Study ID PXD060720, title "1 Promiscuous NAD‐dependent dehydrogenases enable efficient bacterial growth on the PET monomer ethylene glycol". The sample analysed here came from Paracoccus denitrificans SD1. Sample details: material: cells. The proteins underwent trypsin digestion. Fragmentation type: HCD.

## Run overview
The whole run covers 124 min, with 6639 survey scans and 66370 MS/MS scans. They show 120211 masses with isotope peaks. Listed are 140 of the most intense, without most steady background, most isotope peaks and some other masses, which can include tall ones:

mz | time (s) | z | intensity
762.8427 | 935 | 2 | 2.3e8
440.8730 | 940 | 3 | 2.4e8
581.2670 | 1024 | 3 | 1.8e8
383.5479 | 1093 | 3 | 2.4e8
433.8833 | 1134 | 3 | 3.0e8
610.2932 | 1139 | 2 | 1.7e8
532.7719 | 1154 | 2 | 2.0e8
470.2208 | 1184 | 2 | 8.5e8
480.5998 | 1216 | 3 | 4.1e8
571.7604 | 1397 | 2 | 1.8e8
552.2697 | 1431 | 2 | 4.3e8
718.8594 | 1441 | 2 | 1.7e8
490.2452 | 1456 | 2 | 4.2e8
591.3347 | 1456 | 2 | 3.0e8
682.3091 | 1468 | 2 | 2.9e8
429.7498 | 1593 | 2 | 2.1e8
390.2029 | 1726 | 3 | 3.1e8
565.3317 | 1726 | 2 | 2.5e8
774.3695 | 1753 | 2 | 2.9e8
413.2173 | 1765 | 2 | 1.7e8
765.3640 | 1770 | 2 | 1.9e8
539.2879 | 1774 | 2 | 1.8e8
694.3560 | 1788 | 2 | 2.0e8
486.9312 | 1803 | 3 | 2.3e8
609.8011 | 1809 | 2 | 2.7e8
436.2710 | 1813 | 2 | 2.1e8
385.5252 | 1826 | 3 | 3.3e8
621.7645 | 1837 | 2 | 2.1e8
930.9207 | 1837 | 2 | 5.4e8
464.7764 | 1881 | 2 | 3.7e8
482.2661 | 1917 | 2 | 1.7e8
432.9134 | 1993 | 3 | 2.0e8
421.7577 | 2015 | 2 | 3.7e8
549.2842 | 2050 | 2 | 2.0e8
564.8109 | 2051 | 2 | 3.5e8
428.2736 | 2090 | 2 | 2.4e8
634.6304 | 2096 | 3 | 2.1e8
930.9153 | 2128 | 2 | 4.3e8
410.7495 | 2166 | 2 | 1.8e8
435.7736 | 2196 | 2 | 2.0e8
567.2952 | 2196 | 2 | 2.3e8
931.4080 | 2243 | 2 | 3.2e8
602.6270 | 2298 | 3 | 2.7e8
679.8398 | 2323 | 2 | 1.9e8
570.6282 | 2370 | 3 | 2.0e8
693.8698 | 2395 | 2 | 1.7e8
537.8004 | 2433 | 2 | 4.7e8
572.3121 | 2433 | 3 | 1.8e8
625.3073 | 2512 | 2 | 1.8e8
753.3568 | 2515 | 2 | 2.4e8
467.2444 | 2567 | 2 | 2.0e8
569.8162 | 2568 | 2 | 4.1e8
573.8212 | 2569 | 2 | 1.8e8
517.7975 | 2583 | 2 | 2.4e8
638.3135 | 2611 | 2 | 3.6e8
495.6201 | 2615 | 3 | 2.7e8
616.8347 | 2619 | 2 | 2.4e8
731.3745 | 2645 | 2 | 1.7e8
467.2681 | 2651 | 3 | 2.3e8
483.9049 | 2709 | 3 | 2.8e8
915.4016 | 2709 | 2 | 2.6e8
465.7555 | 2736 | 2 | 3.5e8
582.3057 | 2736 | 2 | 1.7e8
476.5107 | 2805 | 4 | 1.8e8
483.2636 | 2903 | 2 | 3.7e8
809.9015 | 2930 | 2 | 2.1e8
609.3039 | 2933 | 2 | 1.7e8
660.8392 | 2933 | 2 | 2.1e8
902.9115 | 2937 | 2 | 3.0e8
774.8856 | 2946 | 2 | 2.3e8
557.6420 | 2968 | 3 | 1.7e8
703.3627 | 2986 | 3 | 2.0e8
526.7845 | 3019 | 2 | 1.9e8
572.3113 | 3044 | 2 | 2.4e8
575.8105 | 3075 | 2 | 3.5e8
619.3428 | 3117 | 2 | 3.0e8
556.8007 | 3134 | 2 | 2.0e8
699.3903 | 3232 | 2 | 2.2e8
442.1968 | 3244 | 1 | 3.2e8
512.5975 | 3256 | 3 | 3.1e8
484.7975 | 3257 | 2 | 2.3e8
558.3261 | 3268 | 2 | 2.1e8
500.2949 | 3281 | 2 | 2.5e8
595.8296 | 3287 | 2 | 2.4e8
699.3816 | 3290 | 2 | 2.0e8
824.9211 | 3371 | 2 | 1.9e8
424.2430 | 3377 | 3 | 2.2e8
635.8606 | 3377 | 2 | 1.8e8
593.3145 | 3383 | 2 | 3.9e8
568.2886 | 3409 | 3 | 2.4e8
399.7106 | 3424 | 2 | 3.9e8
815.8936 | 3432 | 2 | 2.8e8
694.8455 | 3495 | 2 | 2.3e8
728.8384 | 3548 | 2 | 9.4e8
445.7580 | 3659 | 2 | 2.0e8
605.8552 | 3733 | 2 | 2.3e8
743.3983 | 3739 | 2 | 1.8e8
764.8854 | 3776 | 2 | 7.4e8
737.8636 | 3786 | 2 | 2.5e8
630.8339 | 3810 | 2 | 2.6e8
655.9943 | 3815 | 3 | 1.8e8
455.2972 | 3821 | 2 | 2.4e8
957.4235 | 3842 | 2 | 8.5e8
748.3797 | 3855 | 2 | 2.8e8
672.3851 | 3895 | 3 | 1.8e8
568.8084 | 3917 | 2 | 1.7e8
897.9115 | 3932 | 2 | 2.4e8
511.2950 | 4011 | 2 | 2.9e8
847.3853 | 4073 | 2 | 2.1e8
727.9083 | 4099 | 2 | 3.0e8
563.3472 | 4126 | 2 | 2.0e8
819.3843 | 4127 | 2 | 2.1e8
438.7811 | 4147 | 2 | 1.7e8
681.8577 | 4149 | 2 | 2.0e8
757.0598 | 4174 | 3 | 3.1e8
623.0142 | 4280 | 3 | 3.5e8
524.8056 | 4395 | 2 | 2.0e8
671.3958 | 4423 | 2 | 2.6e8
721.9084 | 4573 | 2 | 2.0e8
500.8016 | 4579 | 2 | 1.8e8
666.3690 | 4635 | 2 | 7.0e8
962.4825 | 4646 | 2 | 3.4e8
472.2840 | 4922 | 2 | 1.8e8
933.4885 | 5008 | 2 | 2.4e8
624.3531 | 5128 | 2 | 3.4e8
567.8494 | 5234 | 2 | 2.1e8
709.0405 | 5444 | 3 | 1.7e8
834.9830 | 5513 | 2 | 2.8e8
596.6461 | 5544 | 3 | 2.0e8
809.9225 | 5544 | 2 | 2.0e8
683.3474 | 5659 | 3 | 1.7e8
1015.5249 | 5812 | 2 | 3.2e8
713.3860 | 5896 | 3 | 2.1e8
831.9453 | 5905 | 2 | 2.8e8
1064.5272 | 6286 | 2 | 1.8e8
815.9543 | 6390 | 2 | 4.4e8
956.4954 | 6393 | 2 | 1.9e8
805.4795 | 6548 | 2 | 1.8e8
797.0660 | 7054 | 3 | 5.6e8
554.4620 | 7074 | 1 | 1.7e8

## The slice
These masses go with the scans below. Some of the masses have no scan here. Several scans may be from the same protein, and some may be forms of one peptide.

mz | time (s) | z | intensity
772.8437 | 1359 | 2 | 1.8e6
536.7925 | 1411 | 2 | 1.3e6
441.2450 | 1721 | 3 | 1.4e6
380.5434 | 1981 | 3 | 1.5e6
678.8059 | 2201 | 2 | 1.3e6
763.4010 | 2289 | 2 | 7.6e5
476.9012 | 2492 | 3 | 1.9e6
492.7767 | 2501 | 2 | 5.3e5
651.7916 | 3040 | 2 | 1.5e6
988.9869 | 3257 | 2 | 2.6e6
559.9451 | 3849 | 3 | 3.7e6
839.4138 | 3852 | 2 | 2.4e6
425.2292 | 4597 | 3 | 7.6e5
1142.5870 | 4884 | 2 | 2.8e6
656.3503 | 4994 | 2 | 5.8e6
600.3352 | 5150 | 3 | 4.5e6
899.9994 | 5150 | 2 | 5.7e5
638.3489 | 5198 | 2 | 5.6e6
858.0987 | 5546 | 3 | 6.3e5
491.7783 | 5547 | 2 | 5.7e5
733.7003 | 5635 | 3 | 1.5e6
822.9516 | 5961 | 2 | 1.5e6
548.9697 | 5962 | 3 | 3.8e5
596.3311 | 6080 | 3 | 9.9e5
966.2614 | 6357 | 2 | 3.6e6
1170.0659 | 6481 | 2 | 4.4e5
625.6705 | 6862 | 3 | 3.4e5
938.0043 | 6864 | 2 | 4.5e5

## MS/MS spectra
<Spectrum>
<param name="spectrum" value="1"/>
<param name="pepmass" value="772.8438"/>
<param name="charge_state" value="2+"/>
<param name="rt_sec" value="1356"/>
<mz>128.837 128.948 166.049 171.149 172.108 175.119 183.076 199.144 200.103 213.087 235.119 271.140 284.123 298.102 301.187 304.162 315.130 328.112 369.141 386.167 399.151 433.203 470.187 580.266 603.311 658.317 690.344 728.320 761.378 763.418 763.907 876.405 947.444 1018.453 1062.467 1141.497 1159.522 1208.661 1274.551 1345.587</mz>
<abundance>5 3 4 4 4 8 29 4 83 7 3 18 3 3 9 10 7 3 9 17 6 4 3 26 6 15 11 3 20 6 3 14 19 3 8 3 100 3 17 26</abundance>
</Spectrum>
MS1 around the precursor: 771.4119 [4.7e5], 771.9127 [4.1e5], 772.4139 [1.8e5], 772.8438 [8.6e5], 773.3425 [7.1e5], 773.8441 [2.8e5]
Interpreted peaks:
y1+ 175.119
y2+ 304.162
y3+ 433.203
y5+ 603.311
y6+ 690.344
y7+ 761.378
y8+ 876.405
y9+ 947.444
y10+ 1062.467
y11+ 1159.522
y11++ 580.266
y12+ 1274.551
y13+ 1345.587
b2+ 200.103
b3+ 271.140
b4+ 386.167
y14-H2O++ 728.320
b2-NH3+ 183.076
b4-NH3+ 369.141
a2+ 172.108
internal DP 213.087
internal ADP 284.123
internal QAD 315.130
internal DPD 328.112
internal ADPD 399.151
internal PDADA 470.187
Matches:
1. AQADPDADASGLEER (prob. 0.99)

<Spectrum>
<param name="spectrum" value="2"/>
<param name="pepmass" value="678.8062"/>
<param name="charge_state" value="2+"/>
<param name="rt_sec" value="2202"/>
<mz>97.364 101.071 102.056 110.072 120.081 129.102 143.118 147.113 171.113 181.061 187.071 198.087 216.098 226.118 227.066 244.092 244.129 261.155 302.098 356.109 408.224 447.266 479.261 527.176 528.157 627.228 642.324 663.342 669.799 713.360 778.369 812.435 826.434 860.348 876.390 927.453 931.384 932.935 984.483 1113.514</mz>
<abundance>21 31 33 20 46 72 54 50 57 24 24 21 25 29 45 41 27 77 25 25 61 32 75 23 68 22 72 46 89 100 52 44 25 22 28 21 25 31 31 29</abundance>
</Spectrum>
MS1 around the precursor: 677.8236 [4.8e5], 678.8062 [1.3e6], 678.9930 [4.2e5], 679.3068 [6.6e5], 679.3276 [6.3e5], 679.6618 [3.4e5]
Interpreted peaks:
y1+ 147.113
y2+ 261.155
y3+ 408.224
y4+ 479.261
y5+ 642.324
y6+ 713.360
y7+ 812.435
y8+ 927.453
y9+ 984.483
y10+ 1113.514
b2+ 244.092
y1-H2O+ 129.102
y2-NH3+ 244.129
b2-NH3+ 227.066
b3-NH3+ 356.109
b5-H2O+ 527.176
b5-NH3+ 528.157
b6-NH3+ 627.228
b8-H2O+ 860.348
b9-H2O+ 931.384
a1+ 101.071
a2+ 216.098
precursor-H2O++ 669.799
internal VA-CO 143.118
internal VA 171.113
internal EG 187.071
internal DEG 302.098
immonium E 102.056
immonium F 120.081
Matches:
1. QDEGDVAYAFNK (prob. 0.99)

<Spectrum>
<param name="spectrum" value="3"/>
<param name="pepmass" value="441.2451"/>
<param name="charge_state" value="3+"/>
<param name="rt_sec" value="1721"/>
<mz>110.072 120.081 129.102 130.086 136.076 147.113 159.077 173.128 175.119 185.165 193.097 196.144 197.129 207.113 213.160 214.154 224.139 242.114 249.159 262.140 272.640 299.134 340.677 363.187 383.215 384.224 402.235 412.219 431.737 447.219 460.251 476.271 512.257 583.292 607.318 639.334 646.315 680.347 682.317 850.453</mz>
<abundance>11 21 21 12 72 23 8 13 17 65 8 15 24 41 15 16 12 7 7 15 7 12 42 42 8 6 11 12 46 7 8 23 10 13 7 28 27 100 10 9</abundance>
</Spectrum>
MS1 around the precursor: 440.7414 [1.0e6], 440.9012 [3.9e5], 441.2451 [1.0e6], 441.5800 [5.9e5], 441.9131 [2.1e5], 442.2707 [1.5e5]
Interpreted peaks:
y1+ 175.119
y3+ 383.215
y4+ 512.257
y5+ 583.292
y6+ 680.347
y6++ 340.677
y8+ 850.453
b2+ 213.160
a2+ 185.165
immonium H 110.072
Matches:
1. VIGTTGLPAEAHR (prob. 0.99)

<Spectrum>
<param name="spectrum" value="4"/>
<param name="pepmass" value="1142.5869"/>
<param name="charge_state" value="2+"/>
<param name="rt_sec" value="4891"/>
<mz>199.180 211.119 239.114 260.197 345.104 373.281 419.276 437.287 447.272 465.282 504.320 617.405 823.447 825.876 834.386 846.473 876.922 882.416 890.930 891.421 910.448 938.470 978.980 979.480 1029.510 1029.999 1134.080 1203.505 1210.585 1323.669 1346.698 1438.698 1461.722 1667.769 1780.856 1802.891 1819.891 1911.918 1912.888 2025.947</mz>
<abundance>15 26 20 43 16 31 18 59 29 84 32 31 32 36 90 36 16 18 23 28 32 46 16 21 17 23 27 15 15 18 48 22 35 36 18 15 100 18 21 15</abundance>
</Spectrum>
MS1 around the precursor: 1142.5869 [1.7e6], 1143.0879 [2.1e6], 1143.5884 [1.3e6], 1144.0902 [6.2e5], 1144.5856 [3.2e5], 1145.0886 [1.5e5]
Interpreted peaks: no assignments
Matches: none found

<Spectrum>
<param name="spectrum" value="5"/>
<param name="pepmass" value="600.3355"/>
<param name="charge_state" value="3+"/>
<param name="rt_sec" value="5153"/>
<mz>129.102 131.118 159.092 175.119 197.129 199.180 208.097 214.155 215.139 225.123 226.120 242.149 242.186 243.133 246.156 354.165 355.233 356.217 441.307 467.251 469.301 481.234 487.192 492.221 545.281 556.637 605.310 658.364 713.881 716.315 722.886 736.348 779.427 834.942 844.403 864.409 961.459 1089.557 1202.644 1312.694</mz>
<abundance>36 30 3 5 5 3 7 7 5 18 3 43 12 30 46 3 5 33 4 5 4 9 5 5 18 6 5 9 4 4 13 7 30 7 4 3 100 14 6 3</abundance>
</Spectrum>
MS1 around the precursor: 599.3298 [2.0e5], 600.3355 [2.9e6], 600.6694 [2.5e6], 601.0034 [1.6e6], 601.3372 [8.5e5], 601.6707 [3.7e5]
Interpreted peaks:
y1+ 175.119
y2+ 246.156
y4+ 492.221
y5+ 605.310
y6+ 736.348
y7+ 864.409
y8+ 961.459
y8++ 481.234
y9+ 1089.557
y9++ 545.281
y10+ 1202.644
y11++ 658.364
y12++ 722.886
y13++ 779.427
b2+ 242.149
b3+ 355.233
y12-H2O++ 713.881
y14-NH3++ 834.942
b2-NH3+ 225.123
b4-NH3+ 467.251
a2+ 214.155
internal LE-CO 215.139
internal PQ 226.120
internal LK 242.186
internal LE 243.133
internal LEL 356.217
internal LELL 469.301
internal PQMIMD 716.315
Matches:
1. LQLELLKPQMIMDAR (prob. 0.99)

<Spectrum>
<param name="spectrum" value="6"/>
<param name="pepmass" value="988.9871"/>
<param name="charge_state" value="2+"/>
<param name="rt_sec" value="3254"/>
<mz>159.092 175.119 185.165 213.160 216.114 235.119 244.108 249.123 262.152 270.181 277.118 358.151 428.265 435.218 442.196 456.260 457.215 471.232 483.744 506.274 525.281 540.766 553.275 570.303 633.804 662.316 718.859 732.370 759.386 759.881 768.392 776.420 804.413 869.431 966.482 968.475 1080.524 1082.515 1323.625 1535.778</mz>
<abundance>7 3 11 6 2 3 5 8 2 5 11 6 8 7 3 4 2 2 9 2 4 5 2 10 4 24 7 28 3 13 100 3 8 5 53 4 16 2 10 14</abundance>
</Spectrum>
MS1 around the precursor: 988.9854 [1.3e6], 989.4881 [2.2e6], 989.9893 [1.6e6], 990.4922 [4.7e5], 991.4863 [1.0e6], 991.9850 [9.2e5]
Interpreted peaks: no assignments
Matches: unknown

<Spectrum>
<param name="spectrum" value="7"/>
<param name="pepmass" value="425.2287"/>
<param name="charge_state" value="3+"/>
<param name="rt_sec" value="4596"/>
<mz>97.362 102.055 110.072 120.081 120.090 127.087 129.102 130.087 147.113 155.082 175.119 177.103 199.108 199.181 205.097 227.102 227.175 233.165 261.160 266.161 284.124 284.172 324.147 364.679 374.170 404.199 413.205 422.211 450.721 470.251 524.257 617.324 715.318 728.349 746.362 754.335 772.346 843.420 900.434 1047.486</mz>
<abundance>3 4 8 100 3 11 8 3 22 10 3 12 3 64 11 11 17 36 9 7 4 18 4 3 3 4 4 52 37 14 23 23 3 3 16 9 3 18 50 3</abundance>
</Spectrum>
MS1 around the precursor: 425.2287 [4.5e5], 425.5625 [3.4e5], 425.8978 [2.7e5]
Interpreted peaks:
y1+ 147.113
y2+ 284.172
y3+ 470.251
y4+ 617.324
y5+ 746.362
y6+ 843.420
y6++ 422.211
y7+ 900.434
y7++ 450.721
y8++ 524.257
b2+ 227.175
y1-H2O+ 129.102
y1-NH3+ 130.087
y2-H2O+ 266.161
y5-H2O+ 728.349
y5-H2O++ 364.679
y6-H2O++ 413.205
a2+ 199.181
internal GP-CO 127.087
internal GP 155.082
internal FG-CO 177.103
internal PE-CO 199.108
internal FG 205.097
internal PE 227.102
internal LF-CO 233.165
internal LF 261.160
internal GPE 284.124
internal WH 324.147
internal PEF 374.170
immonium E 102.055
immonium H 110.072
immonium F 120.081
Matches:
1. ILFGPEFWHK (prob. 0.99)

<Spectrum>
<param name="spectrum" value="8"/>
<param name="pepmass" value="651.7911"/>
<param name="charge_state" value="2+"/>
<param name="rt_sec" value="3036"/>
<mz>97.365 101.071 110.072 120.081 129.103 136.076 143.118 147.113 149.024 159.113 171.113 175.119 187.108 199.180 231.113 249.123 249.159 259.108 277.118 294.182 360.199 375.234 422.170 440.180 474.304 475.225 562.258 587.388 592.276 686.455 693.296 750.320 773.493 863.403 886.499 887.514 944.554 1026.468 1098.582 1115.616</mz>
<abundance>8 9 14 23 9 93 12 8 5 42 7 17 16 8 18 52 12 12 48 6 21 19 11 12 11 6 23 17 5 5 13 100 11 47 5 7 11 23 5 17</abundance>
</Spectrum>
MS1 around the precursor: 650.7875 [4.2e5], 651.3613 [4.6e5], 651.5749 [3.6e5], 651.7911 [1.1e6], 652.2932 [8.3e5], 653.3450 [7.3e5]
Interpreted peaks:
y1+ 175.119
y3+ 360.199
y4+ 475.225
y5+ 562.258
y6+ 693.296
y7+ 750.320
y8+ 863.403
y9+ 1026.468
b2+ 277.118
b3+ 440.180
b2-H2O+ 259.108
b3-H2O+ 422.170
b5-H2O+ 592.276
a2+ 249.123
internal LG-CO 143.118
internal LG 171.113
immonium Q 101.071
immonium F 120.081
immonium Y 136.076
Matches:
1. EFYLGMSDQGR (prob. 0.99)

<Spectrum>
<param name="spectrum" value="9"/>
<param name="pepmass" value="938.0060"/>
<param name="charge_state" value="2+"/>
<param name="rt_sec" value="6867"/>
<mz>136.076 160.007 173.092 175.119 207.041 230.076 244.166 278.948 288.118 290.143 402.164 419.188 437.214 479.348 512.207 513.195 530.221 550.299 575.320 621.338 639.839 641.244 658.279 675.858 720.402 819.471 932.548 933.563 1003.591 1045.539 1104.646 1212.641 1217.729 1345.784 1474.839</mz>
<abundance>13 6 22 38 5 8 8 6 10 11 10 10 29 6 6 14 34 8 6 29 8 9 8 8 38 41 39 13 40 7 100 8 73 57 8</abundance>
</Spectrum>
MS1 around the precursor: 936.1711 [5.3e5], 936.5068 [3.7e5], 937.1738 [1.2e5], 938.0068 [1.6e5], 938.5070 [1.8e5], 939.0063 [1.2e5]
Interpreted peaks:
y1+ 175.119
y2+ 290.143
y3+ 437.214
y4+ 550.299
y5+ 621.338
y6+ 720.402
y7+ 819.471
y8+ 932.548
y9+ 1003.591
y10+ 1104.646
y11+ 1217.729
y12+ 1345.784
b2+ 173.092
b3+ 288.118
b4+ 402.164
b5+ 530.221
b6+ 658.279
b5-H2O+ 512.207
b5-NH3+ 513.195
b6-NH3+ 641.244
internal DN 230.076
Matches:
1. TADNQQLTALVVAIFDR (prob. 0.99)

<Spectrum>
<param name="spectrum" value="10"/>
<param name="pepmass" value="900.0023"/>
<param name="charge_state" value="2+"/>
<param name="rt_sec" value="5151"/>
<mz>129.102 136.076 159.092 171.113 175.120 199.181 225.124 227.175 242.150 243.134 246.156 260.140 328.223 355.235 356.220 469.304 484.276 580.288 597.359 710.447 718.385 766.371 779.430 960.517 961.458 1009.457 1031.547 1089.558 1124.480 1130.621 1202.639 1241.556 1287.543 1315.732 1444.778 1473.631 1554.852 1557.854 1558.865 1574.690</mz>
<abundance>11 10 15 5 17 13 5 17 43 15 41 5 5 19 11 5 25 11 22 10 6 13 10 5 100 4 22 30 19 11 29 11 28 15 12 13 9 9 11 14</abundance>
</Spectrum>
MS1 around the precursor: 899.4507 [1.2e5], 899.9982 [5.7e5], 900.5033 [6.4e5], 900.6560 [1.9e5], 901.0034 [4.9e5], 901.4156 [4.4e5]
The same neutral mass as scan 5, at another charge and at about the same time. The peaks in common include that scan's b2+, b3+, y1+, y2+, y8+, y9+, y10+ and y13++.
Interpreted peaks:
y1+ 175.120
y2+ 246.156
y8+ 961.458
y9+ 1089.558
y10+ 1202.639
y11+ 1315.732
y12+ 1444.778
y13+ 1557.854
y13++ 779.430
b2+ 242.150
b3+ 355.235
b4+ 484.276
b5+ 597.359
b6+ 710.447
b2-NH3+ 225.124
internal LL-CO 199.181
internal LL 227.175
internal LE 243.134
internal LEL 356.220
internal LELL 469.304
y13+ 13C 1558.865
Matches:
1. LQLELLKPQMIMDAR (prob. 0.99)

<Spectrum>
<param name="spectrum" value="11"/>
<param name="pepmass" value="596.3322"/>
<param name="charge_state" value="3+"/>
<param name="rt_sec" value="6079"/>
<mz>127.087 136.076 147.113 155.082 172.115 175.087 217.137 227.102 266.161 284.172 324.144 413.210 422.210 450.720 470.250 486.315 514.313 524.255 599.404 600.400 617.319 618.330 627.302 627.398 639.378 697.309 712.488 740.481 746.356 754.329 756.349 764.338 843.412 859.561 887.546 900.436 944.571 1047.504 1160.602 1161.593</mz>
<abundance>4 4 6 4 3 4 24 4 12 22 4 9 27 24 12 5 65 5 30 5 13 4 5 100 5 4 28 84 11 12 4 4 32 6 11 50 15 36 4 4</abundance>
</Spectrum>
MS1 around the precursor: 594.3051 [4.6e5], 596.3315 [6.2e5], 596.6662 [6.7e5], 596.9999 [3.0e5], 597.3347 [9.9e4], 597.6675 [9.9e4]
Compared with scan 7, the neutral mass is about 513.31 Da heavier. Recurring here: that scan's y3+, y4+, y5+, y6+, y6++, y7+, y7++ and y8++. Shifted by that mass: scan 7's b2+ to 740.481 (b6+ here).
Interpreted peaks:
y1+ 147.113
y2+ 284.172
y3+ 470.250
y4+ 617.319
y5+ 746.356
y6+ 843.412
y6++ 422.210
y7+ 900.436
y7++ 450.720
y8+ 1047.504
y8++ 524.255
b4+ 514.313
b5+ 627.398
b6+ 740.481
b7+ 887.546
b8+ 944.571
y2-H2O+ 266.161
y6-H2O++ 413.210
b2-NH3++ 127.087
a4+ 486.315
a5+ 599.404
a6+ 712.488
internal GP 155.082
internal PE 227.102
internal WH 324.144
internal PEFWH 697.309
Matches:
1. RIPFILFGPEFWHK (prob. 0.99)

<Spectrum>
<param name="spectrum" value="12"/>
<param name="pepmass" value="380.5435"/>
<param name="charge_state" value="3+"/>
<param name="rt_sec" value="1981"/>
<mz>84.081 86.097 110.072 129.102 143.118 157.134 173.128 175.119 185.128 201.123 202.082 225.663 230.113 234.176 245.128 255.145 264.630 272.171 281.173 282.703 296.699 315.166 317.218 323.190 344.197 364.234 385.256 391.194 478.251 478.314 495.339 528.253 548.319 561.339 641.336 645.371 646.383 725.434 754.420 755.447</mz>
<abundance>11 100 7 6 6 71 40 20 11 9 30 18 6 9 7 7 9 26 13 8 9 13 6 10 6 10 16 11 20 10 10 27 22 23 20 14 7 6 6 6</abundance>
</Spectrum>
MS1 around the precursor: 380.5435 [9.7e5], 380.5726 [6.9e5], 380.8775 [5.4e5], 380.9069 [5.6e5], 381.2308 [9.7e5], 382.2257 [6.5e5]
Interpreted peaks:
y1+ 175.119
y3+ 391.194
y4+ 528.253
y4++ 264.630
y5+ 641.336
y6+ 754.420
y8++ 478.251
b2+ 185.128
a2+ 157.134
internal IS-CO 173.128
internal IS 201.123
internal SN 202.082
internal ISN 315.166
internal LLH 364.234
immonium L/I 86.097
immonium H 110.072
Matches:
1. AISNLLHSER (prob. 0.99)

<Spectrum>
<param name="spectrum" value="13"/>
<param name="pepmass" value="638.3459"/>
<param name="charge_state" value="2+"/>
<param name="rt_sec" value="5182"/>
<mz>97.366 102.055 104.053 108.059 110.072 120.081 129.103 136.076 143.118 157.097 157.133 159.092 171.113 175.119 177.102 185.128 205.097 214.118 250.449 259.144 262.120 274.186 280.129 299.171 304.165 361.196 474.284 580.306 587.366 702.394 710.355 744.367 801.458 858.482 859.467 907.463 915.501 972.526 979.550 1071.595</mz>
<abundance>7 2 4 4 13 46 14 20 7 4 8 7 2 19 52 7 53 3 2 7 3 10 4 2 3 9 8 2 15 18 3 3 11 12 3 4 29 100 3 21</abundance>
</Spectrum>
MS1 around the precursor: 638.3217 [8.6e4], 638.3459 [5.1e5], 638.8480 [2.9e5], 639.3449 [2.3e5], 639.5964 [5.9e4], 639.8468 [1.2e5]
Interpreted peaks:
y1+ 175.119
y2+ 361.196
y3+ 474.284
y4+ 587.366
y5+ 702.394
y6+ 801.458
y7+ 858.482
y9+ 972.526
y10+ 1071.595
b2+ 205.097
b3+ 304.165
b10+ 915.501
a2+ 177.102
internal VG-CO 129.103
internal VG 157.097
internal VGG 214.118
immonium F 120.081
immonium W 159.092
Matches:
1. GFVGGGVDLLWR (prob. 0.99)

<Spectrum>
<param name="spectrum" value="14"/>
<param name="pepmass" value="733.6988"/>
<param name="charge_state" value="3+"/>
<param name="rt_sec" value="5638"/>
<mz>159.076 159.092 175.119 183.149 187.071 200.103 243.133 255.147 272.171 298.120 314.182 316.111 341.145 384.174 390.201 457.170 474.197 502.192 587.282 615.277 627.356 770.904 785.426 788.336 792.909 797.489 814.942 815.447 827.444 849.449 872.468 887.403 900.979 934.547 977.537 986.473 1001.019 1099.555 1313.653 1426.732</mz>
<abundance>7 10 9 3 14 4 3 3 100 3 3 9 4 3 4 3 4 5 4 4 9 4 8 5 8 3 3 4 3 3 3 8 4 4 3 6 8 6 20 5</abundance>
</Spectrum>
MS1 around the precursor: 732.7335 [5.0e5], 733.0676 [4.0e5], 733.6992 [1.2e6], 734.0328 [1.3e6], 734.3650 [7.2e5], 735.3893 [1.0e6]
Interpreted peaks:
y1+ 175.119
y2+ 272.171
y7+ 797.489
y8+ 934.547
y13++ 792.909
y14++ 849.449
b2+ 187.071
b3+ 316.111
b4+ 502.192
b5+ 615.277
y2-NH3+ 255.147
a2+ 159.076
a4+ 474.197
a5+ 587.282
internal PDQ 341.145
internal PDQFYH 788.336
immonium W 159.092
Matches:
1. GEEWLPDQFYHVVLVDPR (prob. 0.90)

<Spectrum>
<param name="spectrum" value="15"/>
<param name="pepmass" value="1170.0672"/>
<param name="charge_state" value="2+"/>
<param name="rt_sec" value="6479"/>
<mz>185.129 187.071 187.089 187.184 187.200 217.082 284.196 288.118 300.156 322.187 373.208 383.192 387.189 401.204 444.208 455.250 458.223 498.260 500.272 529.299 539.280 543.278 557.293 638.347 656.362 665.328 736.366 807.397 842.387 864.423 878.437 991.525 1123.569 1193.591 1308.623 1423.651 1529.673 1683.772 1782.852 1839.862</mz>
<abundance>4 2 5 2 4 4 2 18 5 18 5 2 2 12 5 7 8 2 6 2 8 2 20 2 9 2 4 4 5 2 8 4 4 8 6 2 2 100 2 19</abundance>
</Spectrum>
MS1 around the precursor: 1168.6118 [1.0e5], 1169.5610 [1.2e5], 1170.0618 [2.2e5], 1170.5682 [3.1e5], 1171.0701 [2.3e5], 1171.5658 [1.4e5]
Interpreted peaks:
y2+ 322.187
y5+ 665.328
y6+ 736.366
y7+ 807.397
y8+ 878.437
y9+ 991.525
y11+ 1193.591
y12+ 1308.623
y13+ 1423.651
y15+ 1683.772
y15++ 842.387
y16+ 1782.852
y17+ 1839.862
b2+ 217.082
b3+ 288.118
b4+ 401.204
b5+ 500.272
b6+ 557.293
b7+ 656.362
b4-H2O+ 383.192
b6-H2O+ 539.280
b7-H2O+ 638.347
a4+ 373.208
a6+ 529.299
internal AL 185.129
internal DA 187.071
internal ALV 284.196
internal DAL 300.156
Matches:
1. TDALVGVPYDDAMIAAAVEDFR (prob. 0.99)

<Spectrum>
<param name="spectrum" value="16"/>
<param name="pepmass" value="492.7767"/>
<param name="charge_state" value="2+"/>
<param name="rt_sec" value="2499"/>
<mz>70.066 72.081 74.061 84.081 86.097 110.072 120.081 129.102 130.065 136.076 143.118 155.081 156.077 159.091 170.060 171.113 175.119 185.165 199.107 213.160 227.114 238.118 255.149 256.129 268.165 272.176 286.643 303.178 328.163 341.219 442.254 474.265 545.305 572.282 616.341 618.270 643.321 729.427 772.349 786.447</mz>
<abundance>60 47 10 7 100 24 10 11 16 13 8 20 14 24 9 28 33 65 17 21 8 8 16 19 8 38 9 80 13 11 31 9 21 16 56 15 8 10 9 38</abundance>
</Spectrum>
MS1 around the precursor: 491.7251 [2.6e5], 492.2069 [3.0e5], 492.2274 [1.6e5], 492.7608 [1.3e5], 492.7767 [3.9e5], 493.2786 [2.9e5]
Interpreted peaks:
y1+ 175.119
y4+ 474.265
y5+ 545.305
y6+ 616.341
y7+ 729.427
y8+ 786.447
y9++ 442.254
b2+ 199.107
b3+ 256.129
b3-H2O+ 238.118
a1+ 74.061
a2+ 171.113
internal PG 155.081
internal PGI 268.165
immonium P 70.066
immonium L/I 86.097
Matches:
1. TPGIAALADR (prob. 0.99)

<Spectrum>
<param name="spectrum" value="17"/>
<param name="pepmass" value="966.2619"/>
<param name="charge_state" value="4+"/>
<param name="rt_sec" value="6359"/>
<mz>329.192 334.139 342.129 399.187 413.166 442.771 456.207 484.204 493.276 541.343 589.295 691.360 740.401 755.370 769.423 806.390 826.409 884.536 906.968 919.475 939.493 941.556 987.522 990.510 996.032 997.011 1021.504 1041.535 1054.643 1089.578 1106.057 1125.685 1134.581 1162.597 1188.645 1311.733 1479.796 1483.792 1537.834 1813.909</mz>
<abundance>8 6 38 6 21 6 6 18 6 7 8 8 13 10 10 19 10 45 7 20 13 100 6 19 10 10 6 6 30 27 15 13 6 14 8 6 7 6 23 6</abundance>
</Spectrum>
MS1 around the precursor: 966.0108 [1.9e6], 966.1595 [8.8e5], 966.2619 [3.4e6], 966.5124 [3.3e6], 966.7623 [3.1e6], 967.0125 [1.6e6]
Interpreted peaks: no assignments
Matches: no reliable match

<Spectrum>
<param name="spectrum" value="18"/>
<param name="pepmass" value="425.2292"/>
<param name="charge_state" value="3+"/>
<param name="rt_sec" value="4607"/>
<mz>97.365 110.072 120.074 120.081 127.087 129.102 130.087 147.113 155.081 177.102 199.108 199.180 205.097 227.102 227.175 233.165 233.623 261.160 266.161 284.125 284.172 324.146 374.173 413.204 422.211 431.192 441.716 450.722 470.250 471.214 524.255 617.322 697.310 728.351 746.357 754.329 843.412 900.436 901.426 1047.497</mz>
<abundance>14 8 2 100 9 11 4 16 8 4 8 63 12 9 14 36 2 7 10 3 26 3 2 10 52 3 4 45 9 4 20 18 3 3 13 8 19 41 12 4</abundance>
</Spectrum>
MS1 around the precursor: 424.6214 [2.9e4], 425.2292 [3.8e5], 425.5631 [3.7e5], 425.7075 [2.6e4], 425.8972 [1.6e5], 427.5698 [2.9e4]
Same precursor as scan 7 and at about the same time. Shared peaks include scan 7's y3+, y4+, y5+, y6+, y6++, y7+, y7++ and y8++.
Interpreted peaks:
y1+ 147.113
y2+ 284.172
y3+ 470.250
y4+ 617.322
y5+ 746.357
y6+ 843.412
y6++ 422.211
y7+ 900.436
y7++ 450.722
y8+ 1047.497
y8++ 524.255
b2+ 227.175
y1-H2O+ 129.102
y1-NH3+ 130.087
y2-H2O+ 266.161
y5-H2O+ 728.351
y6-H2O++ 413.204
y7-H2O++ 441.716
a2+ 199.180
internal GP-CO 127.087
internal GP 155.081
internal FG-CO 177.102
internal PE-CO 199.108
internal FG 205.097
internal PE 227.102
internal LF-CO 233.165
internal LF 261.160
internal GPE 284.125
internal WH 324.146
internal PEF 374.173
internal FGPE 431.192
internal FWH 471.214
internal PEFWH 697.310
immonium H 110.072
immonium F 120.081
Matches:
1. ILFGPEFWHK (prob. 0.99)

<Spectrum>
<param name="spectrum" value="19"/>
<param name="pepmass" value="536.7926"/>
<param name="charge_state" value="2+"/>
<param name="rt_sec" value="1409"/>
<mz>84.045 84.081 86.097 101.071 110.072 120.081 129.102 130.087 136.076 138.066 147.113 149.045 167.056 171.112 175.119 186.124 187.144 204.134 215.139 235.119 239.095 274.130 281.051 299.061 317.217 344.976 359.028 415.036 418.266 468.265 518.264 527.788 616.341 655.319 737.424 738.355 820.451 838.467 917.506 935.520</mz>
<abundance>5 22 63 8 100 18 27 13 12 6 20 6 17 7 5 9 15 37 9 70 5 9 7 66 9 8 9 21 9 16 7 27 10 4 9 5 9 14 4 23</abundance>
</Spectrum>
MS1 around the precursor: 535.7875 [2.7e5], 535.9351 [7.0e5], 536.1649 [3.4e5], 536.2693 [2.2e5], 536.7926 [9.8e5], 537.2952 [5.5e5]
Interpreted peaks:
y1+ 147.113
y2+ 204.134
y3+ 317.217
y4+ 418.266
y7+ 737.424
y8+ 838.467
y9+ 935.520
y9++ 468.265
b2+ 235.119
b6+ 655.319
y1-H2O+ 129.102
y1-NH3+ 130.087
y2-H2O+ 186.124
y8-H2O+ 820.451
y9-H2O+ 917.506
b7-H2O+ 738.355
precursor-H2O++ 527.788
internal LG 171.112
internal TL-CO 187.144
internal TL 215.139
internal PTGYV 518.264
immonium K-NH3 84.081
immonium L/I 86.097
immonium H 110.072
immonium Y 136.076
Matches:
1. HPTGYVTLGK (prob. 0.99)

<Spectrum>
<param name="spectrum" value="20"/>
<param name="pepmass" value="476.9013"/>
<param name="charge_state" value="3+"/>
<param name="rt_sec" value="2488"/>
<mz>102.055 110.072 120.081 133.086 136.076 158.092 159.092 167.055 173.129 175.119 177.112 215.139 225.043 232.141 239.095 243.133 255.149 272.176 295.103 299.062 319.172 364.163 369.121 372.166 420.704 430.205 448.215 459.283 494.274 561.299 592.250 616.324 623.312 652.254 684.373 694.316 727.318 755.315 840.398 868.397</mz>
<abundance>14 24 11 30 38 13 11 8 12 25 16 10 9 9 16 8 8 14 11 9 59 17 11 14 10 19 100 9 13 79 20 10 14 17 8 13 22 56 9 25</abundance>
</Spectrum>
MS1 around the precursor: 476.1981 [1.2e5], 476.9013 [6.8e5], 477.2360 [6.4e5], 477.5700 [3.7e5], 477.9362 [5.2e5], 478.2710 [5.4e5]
Interpreted peaks:
y1+ 175.119
y2+ 232.141
y3+ 319.172
y4+ 448.215
y5+ 561.299
b3+ 372.166
b5+ 592.250
b6+ 755.315
b7+ 868.397
y1-NH3+ 158.092
y4-H2O+ 430.205
a6+ 727.318
a7+ 840.398
internal LE-CO 215.139
internal LE 243.133
immonium E 102.055
immonium H 110.072
immonium Y 136.076
Matches:
1. YAHYGYILESGR (prob. 0.99)

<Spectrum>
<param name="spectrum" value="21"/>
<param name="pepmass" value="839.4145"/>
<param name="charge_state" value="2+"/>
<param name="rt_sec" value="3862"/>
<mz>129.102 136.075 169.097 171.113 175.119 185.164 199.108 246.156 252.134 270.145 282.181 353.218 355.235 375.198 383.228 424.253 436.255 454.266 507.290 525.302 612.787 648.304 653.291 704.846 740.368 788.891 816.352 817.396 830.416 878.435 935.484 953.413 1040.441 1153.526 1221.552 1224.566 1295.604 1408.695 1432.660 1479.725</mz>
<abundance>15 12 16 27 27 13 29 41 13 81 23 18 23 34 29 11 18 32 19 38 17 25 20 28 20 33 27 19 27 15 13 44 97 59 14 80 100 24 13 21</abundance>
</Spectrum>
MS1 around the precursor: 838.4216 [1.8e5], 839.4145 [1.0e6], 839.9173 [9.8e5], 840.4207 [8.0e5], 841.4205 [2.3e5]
Interpreted peaks:
y1+ 175.119
y2+ 246.156
y3+ 375.198
y5+ 653.291
y6+ 816.352
y7+ 953.413
y8+ 1040.441
y9+ 1153.526
y10+ 1224.566
y10++ 612.787
y11+ 1295.604
y11++ 648.304
y12+ 1408.695
y12++ 704.846
y13+ 1479.725
y13++ 740.368
y14++ 788.891
b2+ 199.108
b3+ 270.145
b4+ 383.228
b5+ 454.266
b6+ 525.302
b3-H2O+ 252.134
b5-H2O+ 436.255
b6-H2O+ 507.290
a2+ 171.113
a4+ 355.235
precursor-H2O++ 830.416
internal PA 169.097
internal PAL 282.181
internal PALA 353.218
internal PALAA 424.253
immonium Y 136.075
Matches:
1. TPALAALSHYYDEAR (prob. 0.99)

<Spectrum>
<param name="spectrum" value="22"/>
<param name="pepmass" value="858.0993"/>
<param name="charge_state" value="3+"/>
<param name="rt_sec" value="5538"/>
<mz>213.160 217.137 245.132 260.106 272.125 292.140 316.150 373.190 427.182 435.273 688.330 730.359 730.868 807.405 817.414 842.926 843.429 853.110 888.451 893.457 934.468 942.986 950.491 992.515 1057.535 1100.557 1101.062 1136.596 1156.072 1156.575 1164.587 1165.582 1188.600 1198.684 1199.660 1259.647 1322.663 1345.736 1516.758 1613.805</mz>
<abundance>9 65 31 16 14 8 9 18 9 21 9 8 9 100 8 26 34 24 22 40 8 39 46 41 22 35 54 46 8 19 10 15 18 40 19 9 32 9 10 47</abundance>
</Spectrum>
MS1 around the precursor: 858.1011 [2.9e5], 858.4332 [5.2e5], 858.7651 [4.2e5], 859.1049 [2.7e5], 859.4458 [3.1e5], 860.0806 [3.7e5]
Interpreted peaks:
y3+ 435.273
y8+ 950.491
y10+ 1136.596
y11+ 1322.663
y12++ 730.359
y13+ 1516.758
y14+ 1613.805
y14++ 807.405
y15++ 842.926
y17++ 942.986
y18++ 992.515
y20++ 1100.557
y21++ 1164.587
b2+ 245.132
b3+ 373.190
b6+ 688.330
b8+ 888.451
y17-NH3++ 934.468
y21-NH3++ 1156.072
a2+ 217.137
internal MQ 260.106
internal PGH 292.140
internal SEV 316.150
y15++ 13C 843.429
y20++ 13C 1101.062
y21-NH3++ 13C 1156.575
Matches:
1. LMQSEVVTAPGHWSVGETIDFLR (prob. 0.99)

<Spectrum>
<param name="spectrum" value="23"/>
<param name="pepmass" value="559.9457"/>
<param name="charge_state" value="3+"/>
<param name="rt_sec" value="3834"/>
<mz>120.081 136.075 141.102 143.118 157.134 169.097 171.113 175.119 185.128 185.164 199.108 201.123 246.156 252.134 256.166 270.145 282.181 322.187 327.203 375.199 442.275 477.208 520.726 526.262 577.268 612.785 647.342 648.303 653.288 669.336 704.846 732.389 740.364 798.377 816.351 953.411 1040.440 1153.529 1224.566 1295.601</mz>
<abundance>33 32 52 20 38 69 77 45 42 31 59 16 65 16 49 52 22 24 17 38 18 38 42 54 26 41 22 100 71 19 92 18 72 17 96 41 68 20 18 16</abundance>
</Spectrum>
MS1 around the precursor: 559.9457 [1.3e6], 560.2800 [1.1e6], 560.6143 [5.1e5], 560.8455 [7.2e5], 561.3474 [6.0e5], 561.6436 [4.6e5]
Same neutral mass as scan 21, at another charge and at about the same time. Recurring here: scan 21's y8+, y9+, y10+, y10++, y11+, y11++, y12++ and y13++.
Interpreted peaks:
y1+ 175.119
y2+ 246.156
y3+ 375.199
y5+ 653.288
y6+ 816.351
y7+ 953.411
y7++ 477.208
y8+ 1040.440
y8++ 520.726
y9+ 1153.529
y9++ 577.268
y10+ 1224.566
y10++ 612.785
y11+ 1295.601
y11++ 648.303
y12++ 704.846
y13++ 740.364
y14+++ 526.262
b2+ 199.108
b3+ 270.145
b3-H2O+ 252.134
a2+ 171.113
internal PA-CO 141.102
internal AL-CO 157.134
internal PA 169.097
internal AL 185.128
internal LS 201.123
internal ALA 256.166
internal PAL 282.181
internal ALAA 327.203
immonium Y 136.075
Matches:
1. TPALAALSHYYDEAR (prob. 0.99)

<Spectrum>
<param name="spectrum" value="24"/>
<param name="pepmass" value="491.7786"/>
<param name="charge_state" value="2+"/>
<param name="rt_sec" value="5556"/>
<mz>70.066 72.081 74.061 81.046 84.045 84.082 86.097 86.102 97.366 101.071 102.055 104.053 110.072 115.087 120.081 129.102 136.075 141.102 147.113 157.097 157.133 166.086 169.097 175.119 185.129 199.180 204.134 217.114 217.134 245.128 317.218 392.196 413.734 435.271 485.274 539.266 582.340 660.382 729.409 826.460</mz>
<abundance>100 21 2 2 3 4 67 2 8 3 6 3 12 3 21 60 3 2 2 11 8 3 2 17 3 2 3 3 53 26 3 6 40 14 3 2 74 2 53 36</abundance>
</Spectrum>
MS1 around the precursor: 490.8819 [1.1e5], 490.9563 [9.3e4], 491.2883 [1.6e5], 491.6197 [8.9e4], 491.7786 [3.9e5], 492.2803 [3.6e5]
Interpreted peaks:
y1+ 175.119
y3+ 435.271
y4+ 582.340
y5+ 729.409
y6+ 826.460
y6++ 413.734
b2+ 157.097
a2+ 129.102
internal PF-CO 217.134
internal PF 245.128
internal PFF 392.196
internal PFFF 539.266
immonium P 70.066
immonium V 72.081
immonium L/I 86.097
immonium F 120.081
Matches:
1. GVPFFFIR (prob. 0.99)

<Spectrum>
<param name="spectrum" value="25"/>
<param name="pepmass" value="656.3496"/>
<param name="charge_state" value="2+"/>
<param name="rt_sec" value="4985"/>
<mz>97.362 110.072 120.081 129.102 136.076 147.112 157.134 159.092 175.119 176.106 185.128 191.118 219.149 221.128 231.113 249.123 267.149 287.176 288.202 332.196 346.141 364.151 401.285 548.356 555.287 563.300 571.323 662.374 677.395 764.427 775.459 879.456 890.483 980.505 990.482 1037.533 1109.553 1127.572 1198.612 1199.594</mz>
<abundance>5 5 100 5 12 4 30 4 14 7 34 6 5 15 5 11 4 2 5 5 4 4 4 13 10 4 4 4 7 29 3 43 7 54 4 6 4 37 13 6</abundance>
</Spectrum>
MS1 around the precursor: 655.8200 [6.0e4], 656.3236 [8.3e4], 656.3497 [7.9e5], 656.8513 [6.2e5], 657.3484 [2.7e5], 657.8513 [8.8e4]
Interpreted peaks:
y1+ 175.119
y2+ 288.202
y3+ 401.285
y4+ 548.356
y5+ 677.395
y6+ 764.427
y7+ 879.456
y8+ 980.505
y9+ 1127.572
y10+ 1198.612
b2+ 185.128
b3+ 332.196
y9-H2O+ 1109.553
y9-H2O++ 555.287
a2+ 157.134
internal FT-CO 221.128
internal FT-H2O 231.113
internal FT 249.123
internal FTD-H2O 346.141
internal FTD 364.151
immonium F 120.081
Matches:
1. LAFTDSEFLLR (prob. 0.99)

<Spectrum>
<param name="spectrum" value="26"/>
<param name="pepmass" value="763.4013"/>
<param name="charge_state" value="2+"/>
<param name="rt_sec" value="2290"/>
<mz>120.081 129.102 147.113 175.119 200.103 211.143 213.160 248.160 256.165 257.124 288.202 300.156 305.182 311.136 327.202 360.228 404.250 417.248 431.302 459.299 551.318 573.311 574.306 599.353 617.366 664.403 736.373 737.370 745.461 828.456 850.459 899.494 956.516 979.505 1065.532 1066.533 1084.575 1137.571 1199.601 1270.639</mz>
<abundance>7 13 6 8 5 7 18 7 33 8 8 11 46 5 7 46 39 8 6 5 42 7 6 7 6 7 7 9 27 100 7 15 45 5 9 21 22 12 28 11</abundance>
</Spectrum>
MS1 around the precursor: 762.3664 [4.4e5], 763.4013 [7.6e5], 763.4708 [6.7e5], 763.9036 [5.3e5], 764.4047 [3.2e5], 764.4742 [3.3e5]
Interpreted peaks:
y1+ 175.119
y2+ 288.202
y3+ 417.248
y8+ 828.456
y9+ 899.494
y10+ 956.516
y11+ 1084.575
y12+ 1199.601
y13+ 1270.639
b3+ 256.165
b4+ 327.202
internal QGA 257.124
internal LAD 300.156
Matches:
1. AALADQGAPAATAELR (prob. 0.99)

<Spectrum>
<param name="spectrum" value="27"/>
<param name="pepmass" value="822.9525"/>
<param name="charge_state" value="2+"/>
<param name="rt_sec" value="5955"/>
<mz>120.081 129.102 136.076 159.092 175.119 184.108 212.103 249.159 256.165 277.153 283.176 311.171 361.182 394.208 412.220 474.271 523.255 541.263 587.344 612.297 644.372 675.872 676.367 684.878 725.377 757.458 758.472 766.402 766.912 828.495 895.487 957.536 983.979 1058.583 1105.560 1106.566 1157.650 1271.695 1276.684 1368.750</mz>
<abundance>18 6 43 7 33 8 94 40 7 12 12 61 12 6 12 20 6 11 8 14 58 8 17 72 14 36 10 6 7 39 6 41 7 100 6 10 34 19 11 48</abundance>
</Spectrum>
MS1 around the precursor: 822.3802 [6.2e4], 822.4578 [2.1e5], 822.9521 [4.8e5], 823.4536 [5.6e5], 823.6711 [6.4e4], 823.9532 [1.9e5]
Interpreted peaks:
y1+ 175.119
y3+ 361.182
y4+ 474.271
y5+ 587.344
y6+ 644.372
y7+ 757.458
y8+ 828.495
y9+ 957.536
y10+ 1058.583
y11+ 1157.650
y12+ 1271.695
y13+ 1368.750
y13++ 684.878
y14++ 766.402
b2+ 277.153
y13-H2O++ 675.872
y13-NH3++ 676.367
a2+ 249.159
internal PN-CO 184.108
internal PN 212.103
internal PNV 311.171
internal PNVT 412.220
internal PNVTE 541.263
internal PNVTEA 612.297
immonium Y 136.076
Matches:
1. LYPNVTEALGILADR (prob. 0.99)

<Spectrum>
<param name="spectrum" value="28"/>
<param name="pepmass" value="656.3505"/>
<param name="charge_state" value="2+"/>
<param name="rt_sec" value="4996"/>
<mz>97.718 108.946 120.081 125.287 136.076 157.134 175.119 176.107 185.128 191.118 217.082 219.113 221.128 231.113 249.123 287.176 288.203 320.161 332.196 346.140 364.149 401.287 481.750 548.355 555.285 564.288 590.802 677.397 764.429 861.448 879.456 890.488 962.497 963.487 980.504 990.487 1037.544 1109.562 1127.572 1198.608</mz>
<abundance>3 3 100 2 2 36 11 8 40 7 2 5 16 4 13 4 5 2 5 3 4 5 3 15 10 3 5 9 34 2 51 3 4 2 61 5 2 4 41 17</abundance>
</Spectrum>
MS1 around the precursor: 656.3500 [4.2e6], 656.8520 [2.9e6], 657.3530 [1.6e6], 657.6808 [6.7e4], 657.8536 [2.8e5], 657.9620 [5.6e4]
The same precursor as scan 25 and at about the same time. Recurring here: that scan's y3+, y4+, y5+, y6+, y7+, y8+, y9+ and y10+.
Interpreted peaks:
y1+ 175.119
y2+ 288.203
y3+ 401.287
y4+ 548.355
y5+ 677.397
y6+ 764.429
y7+ 879.456
y8+ 980.504
y9+ 1127.572
y9++ 564.288
y10+ 1198.608
b2+ 185.128
b3+ 332.196
y7-H2O+ 861.448
y8-H2O+ 962.497
y8-H2O++ 481.750
y9-H2O+ 1109.562
y9-H2O++ 555.285
y10-H2O++ 590.802
a2+ 157.134
internal AF-CO 191.118
internal TD 217.082
internal AF 219.113
internal FT-CO 221.128
internal FT-H2O 231.113
internal FT 249.123
internal AFT 320.161
internal FTD-H2O 346.140
internal FTD 364.149
immonium F 120.081
Matches:
1. LAFTDSEFLLR (prob. 0.99)

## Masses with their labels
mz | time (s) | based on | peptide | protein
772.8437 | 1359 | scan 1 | AQADPDADASGLEER | Cytochrome c oxidase, cbb3-type, subunit II (A1B350)
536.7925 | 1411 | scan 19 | HPTGYVTLGK | Magnesium transporter MgtE (A1B1U3)
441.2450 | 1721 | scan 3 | VIGTTGLPAEAHR | gph
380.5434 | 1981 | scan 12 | AISNLLHSER | Amino acid/amide ABC transporter ATP-binding protein 2, HAAT family (A1AY26)
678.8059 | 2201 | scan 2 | QDEGDVAYAFNK | Magnesium transporter MgtE (A1B1U3)
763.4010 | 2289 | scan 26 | AALADQGAPAATAELR | Transcriptional regulator, XRE family (A1B1R0)
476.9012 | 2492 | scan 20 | YAHYGYILESGR | Amino acid/amide ABC transporter ATP-binding protein 2, HAAT family (A1AY26)
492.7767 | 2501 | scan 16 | TPGIAALADR | Secreted protein (A1AY04)
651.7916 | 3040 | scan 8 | EFYLGMSDQGR | Amino acid/amide ABC transporter ATP-binding protein 2, HAAT family (A1AY26)
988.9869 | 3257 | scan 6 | unknown | -
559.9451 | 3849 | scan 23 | TPALAALSHYYDEAR | AMP nucleosidase (A1B508)
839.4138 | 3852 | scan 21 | TPALAALSHYYDEAR | AMP nucleosidase (A1B508)
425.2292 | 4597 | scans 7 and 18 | ILFGPEFWHK | AMP nucleosidase (A1B508)
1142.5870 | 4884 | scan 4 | unknown | -
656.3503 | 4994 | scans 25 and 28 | LAFTDSEFLLR | AMP nucleosidase (A1B508)
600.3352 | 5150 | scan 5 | LQLELLKPQMIMDAR | AMP nucleosidase (A1B508)
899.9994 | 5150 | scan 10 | LQLELLKPQMIMDAR | AMP nucleosidase (A1B508)
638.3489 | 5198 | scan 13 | GFVGGGVDLLWR | gph
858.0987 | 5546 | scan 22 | LMQSEVVTAPGHWSVGETIDFLR | Magnesium transporter MgtE (A1B1U3)
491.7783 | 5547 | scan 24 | GVPFFFIR | Transcriptional regulator, XRE family (A1B1R0)
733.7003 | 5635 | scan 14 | GEEWLPDQFYHVVLVDPR | Magnesium transporter MgtE (A1B1U3)
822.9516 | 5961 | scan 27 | LYPNVTEALGILADR | gph
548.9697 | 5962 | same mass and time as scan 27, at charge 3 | LYPNVTEALGILADR | gph
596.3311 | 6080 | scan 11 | RIPFILFGPEFWHK | AMP nucleosidase (A1B508)
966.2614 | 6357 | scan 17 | unknown | -
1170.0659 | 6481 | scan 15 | TDALVGVPYDDAMIAAAVEDFR | Cytochrome c oxidase, cbb3-type, subunit II (A1B350)
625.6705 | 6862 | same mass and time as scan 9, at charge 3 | TADNQQLTALVVAIFDR | Secreted protein (A1AY04)
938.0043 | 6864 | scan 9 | TADNQQLTALVVAIFDR | Secreted protein (A1AY04)

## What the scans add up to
- Scans 1 and 15: 2 peptides of Cytochrome c oxidase, cbb3-type, subunit II (Pden_1847, A1B350). These scans cover residues 162-198 of its 241 residues.
- Scans 2, 14, 19 and 22: 4 peptides of Magnesium transporter MgtE (Pden_1386, A1B1U3). These scans cover residues 175-215, 217-226 and 251-262 of its 485 residues.
- Scans 3, 13 and 27: 3 peptides of Phosphoglycolate phosphatase (gph, A1B995). These scans cover residues 48-59, 61-73 and 92-106 of its 227 residues.
- Scans 5, 7, 10, 11, 18, 21, 23, 25 and 28: 5 peptides of AMP nucleosidase (Pden_2515, A1B508). These scans cover residues 46-56, 64-78, 103-117 and 229-242 of its 284 residues.
- Scans 8, 12 and 20: 3 peptides of Amino acid/amide ABC transporter ATP-binding protein 2, HAAT family (Pden_0053, A1AY26). These scans cover residues 57-66, 218-229 and 247-257 of its 274 residues.
- Scans 9 and 16: 2 peptides of Secreted protein (Pden_0031, A1AY04). These scans cover residues 56-65 and 86-102 of its 196 residues.
- Scans 24 and 26: 2 peptides of Transcriptional regulator, XRE family (Pden_1350, A1B1R0). These scans cover residues 78-93 and 308-315 of its 461 residues.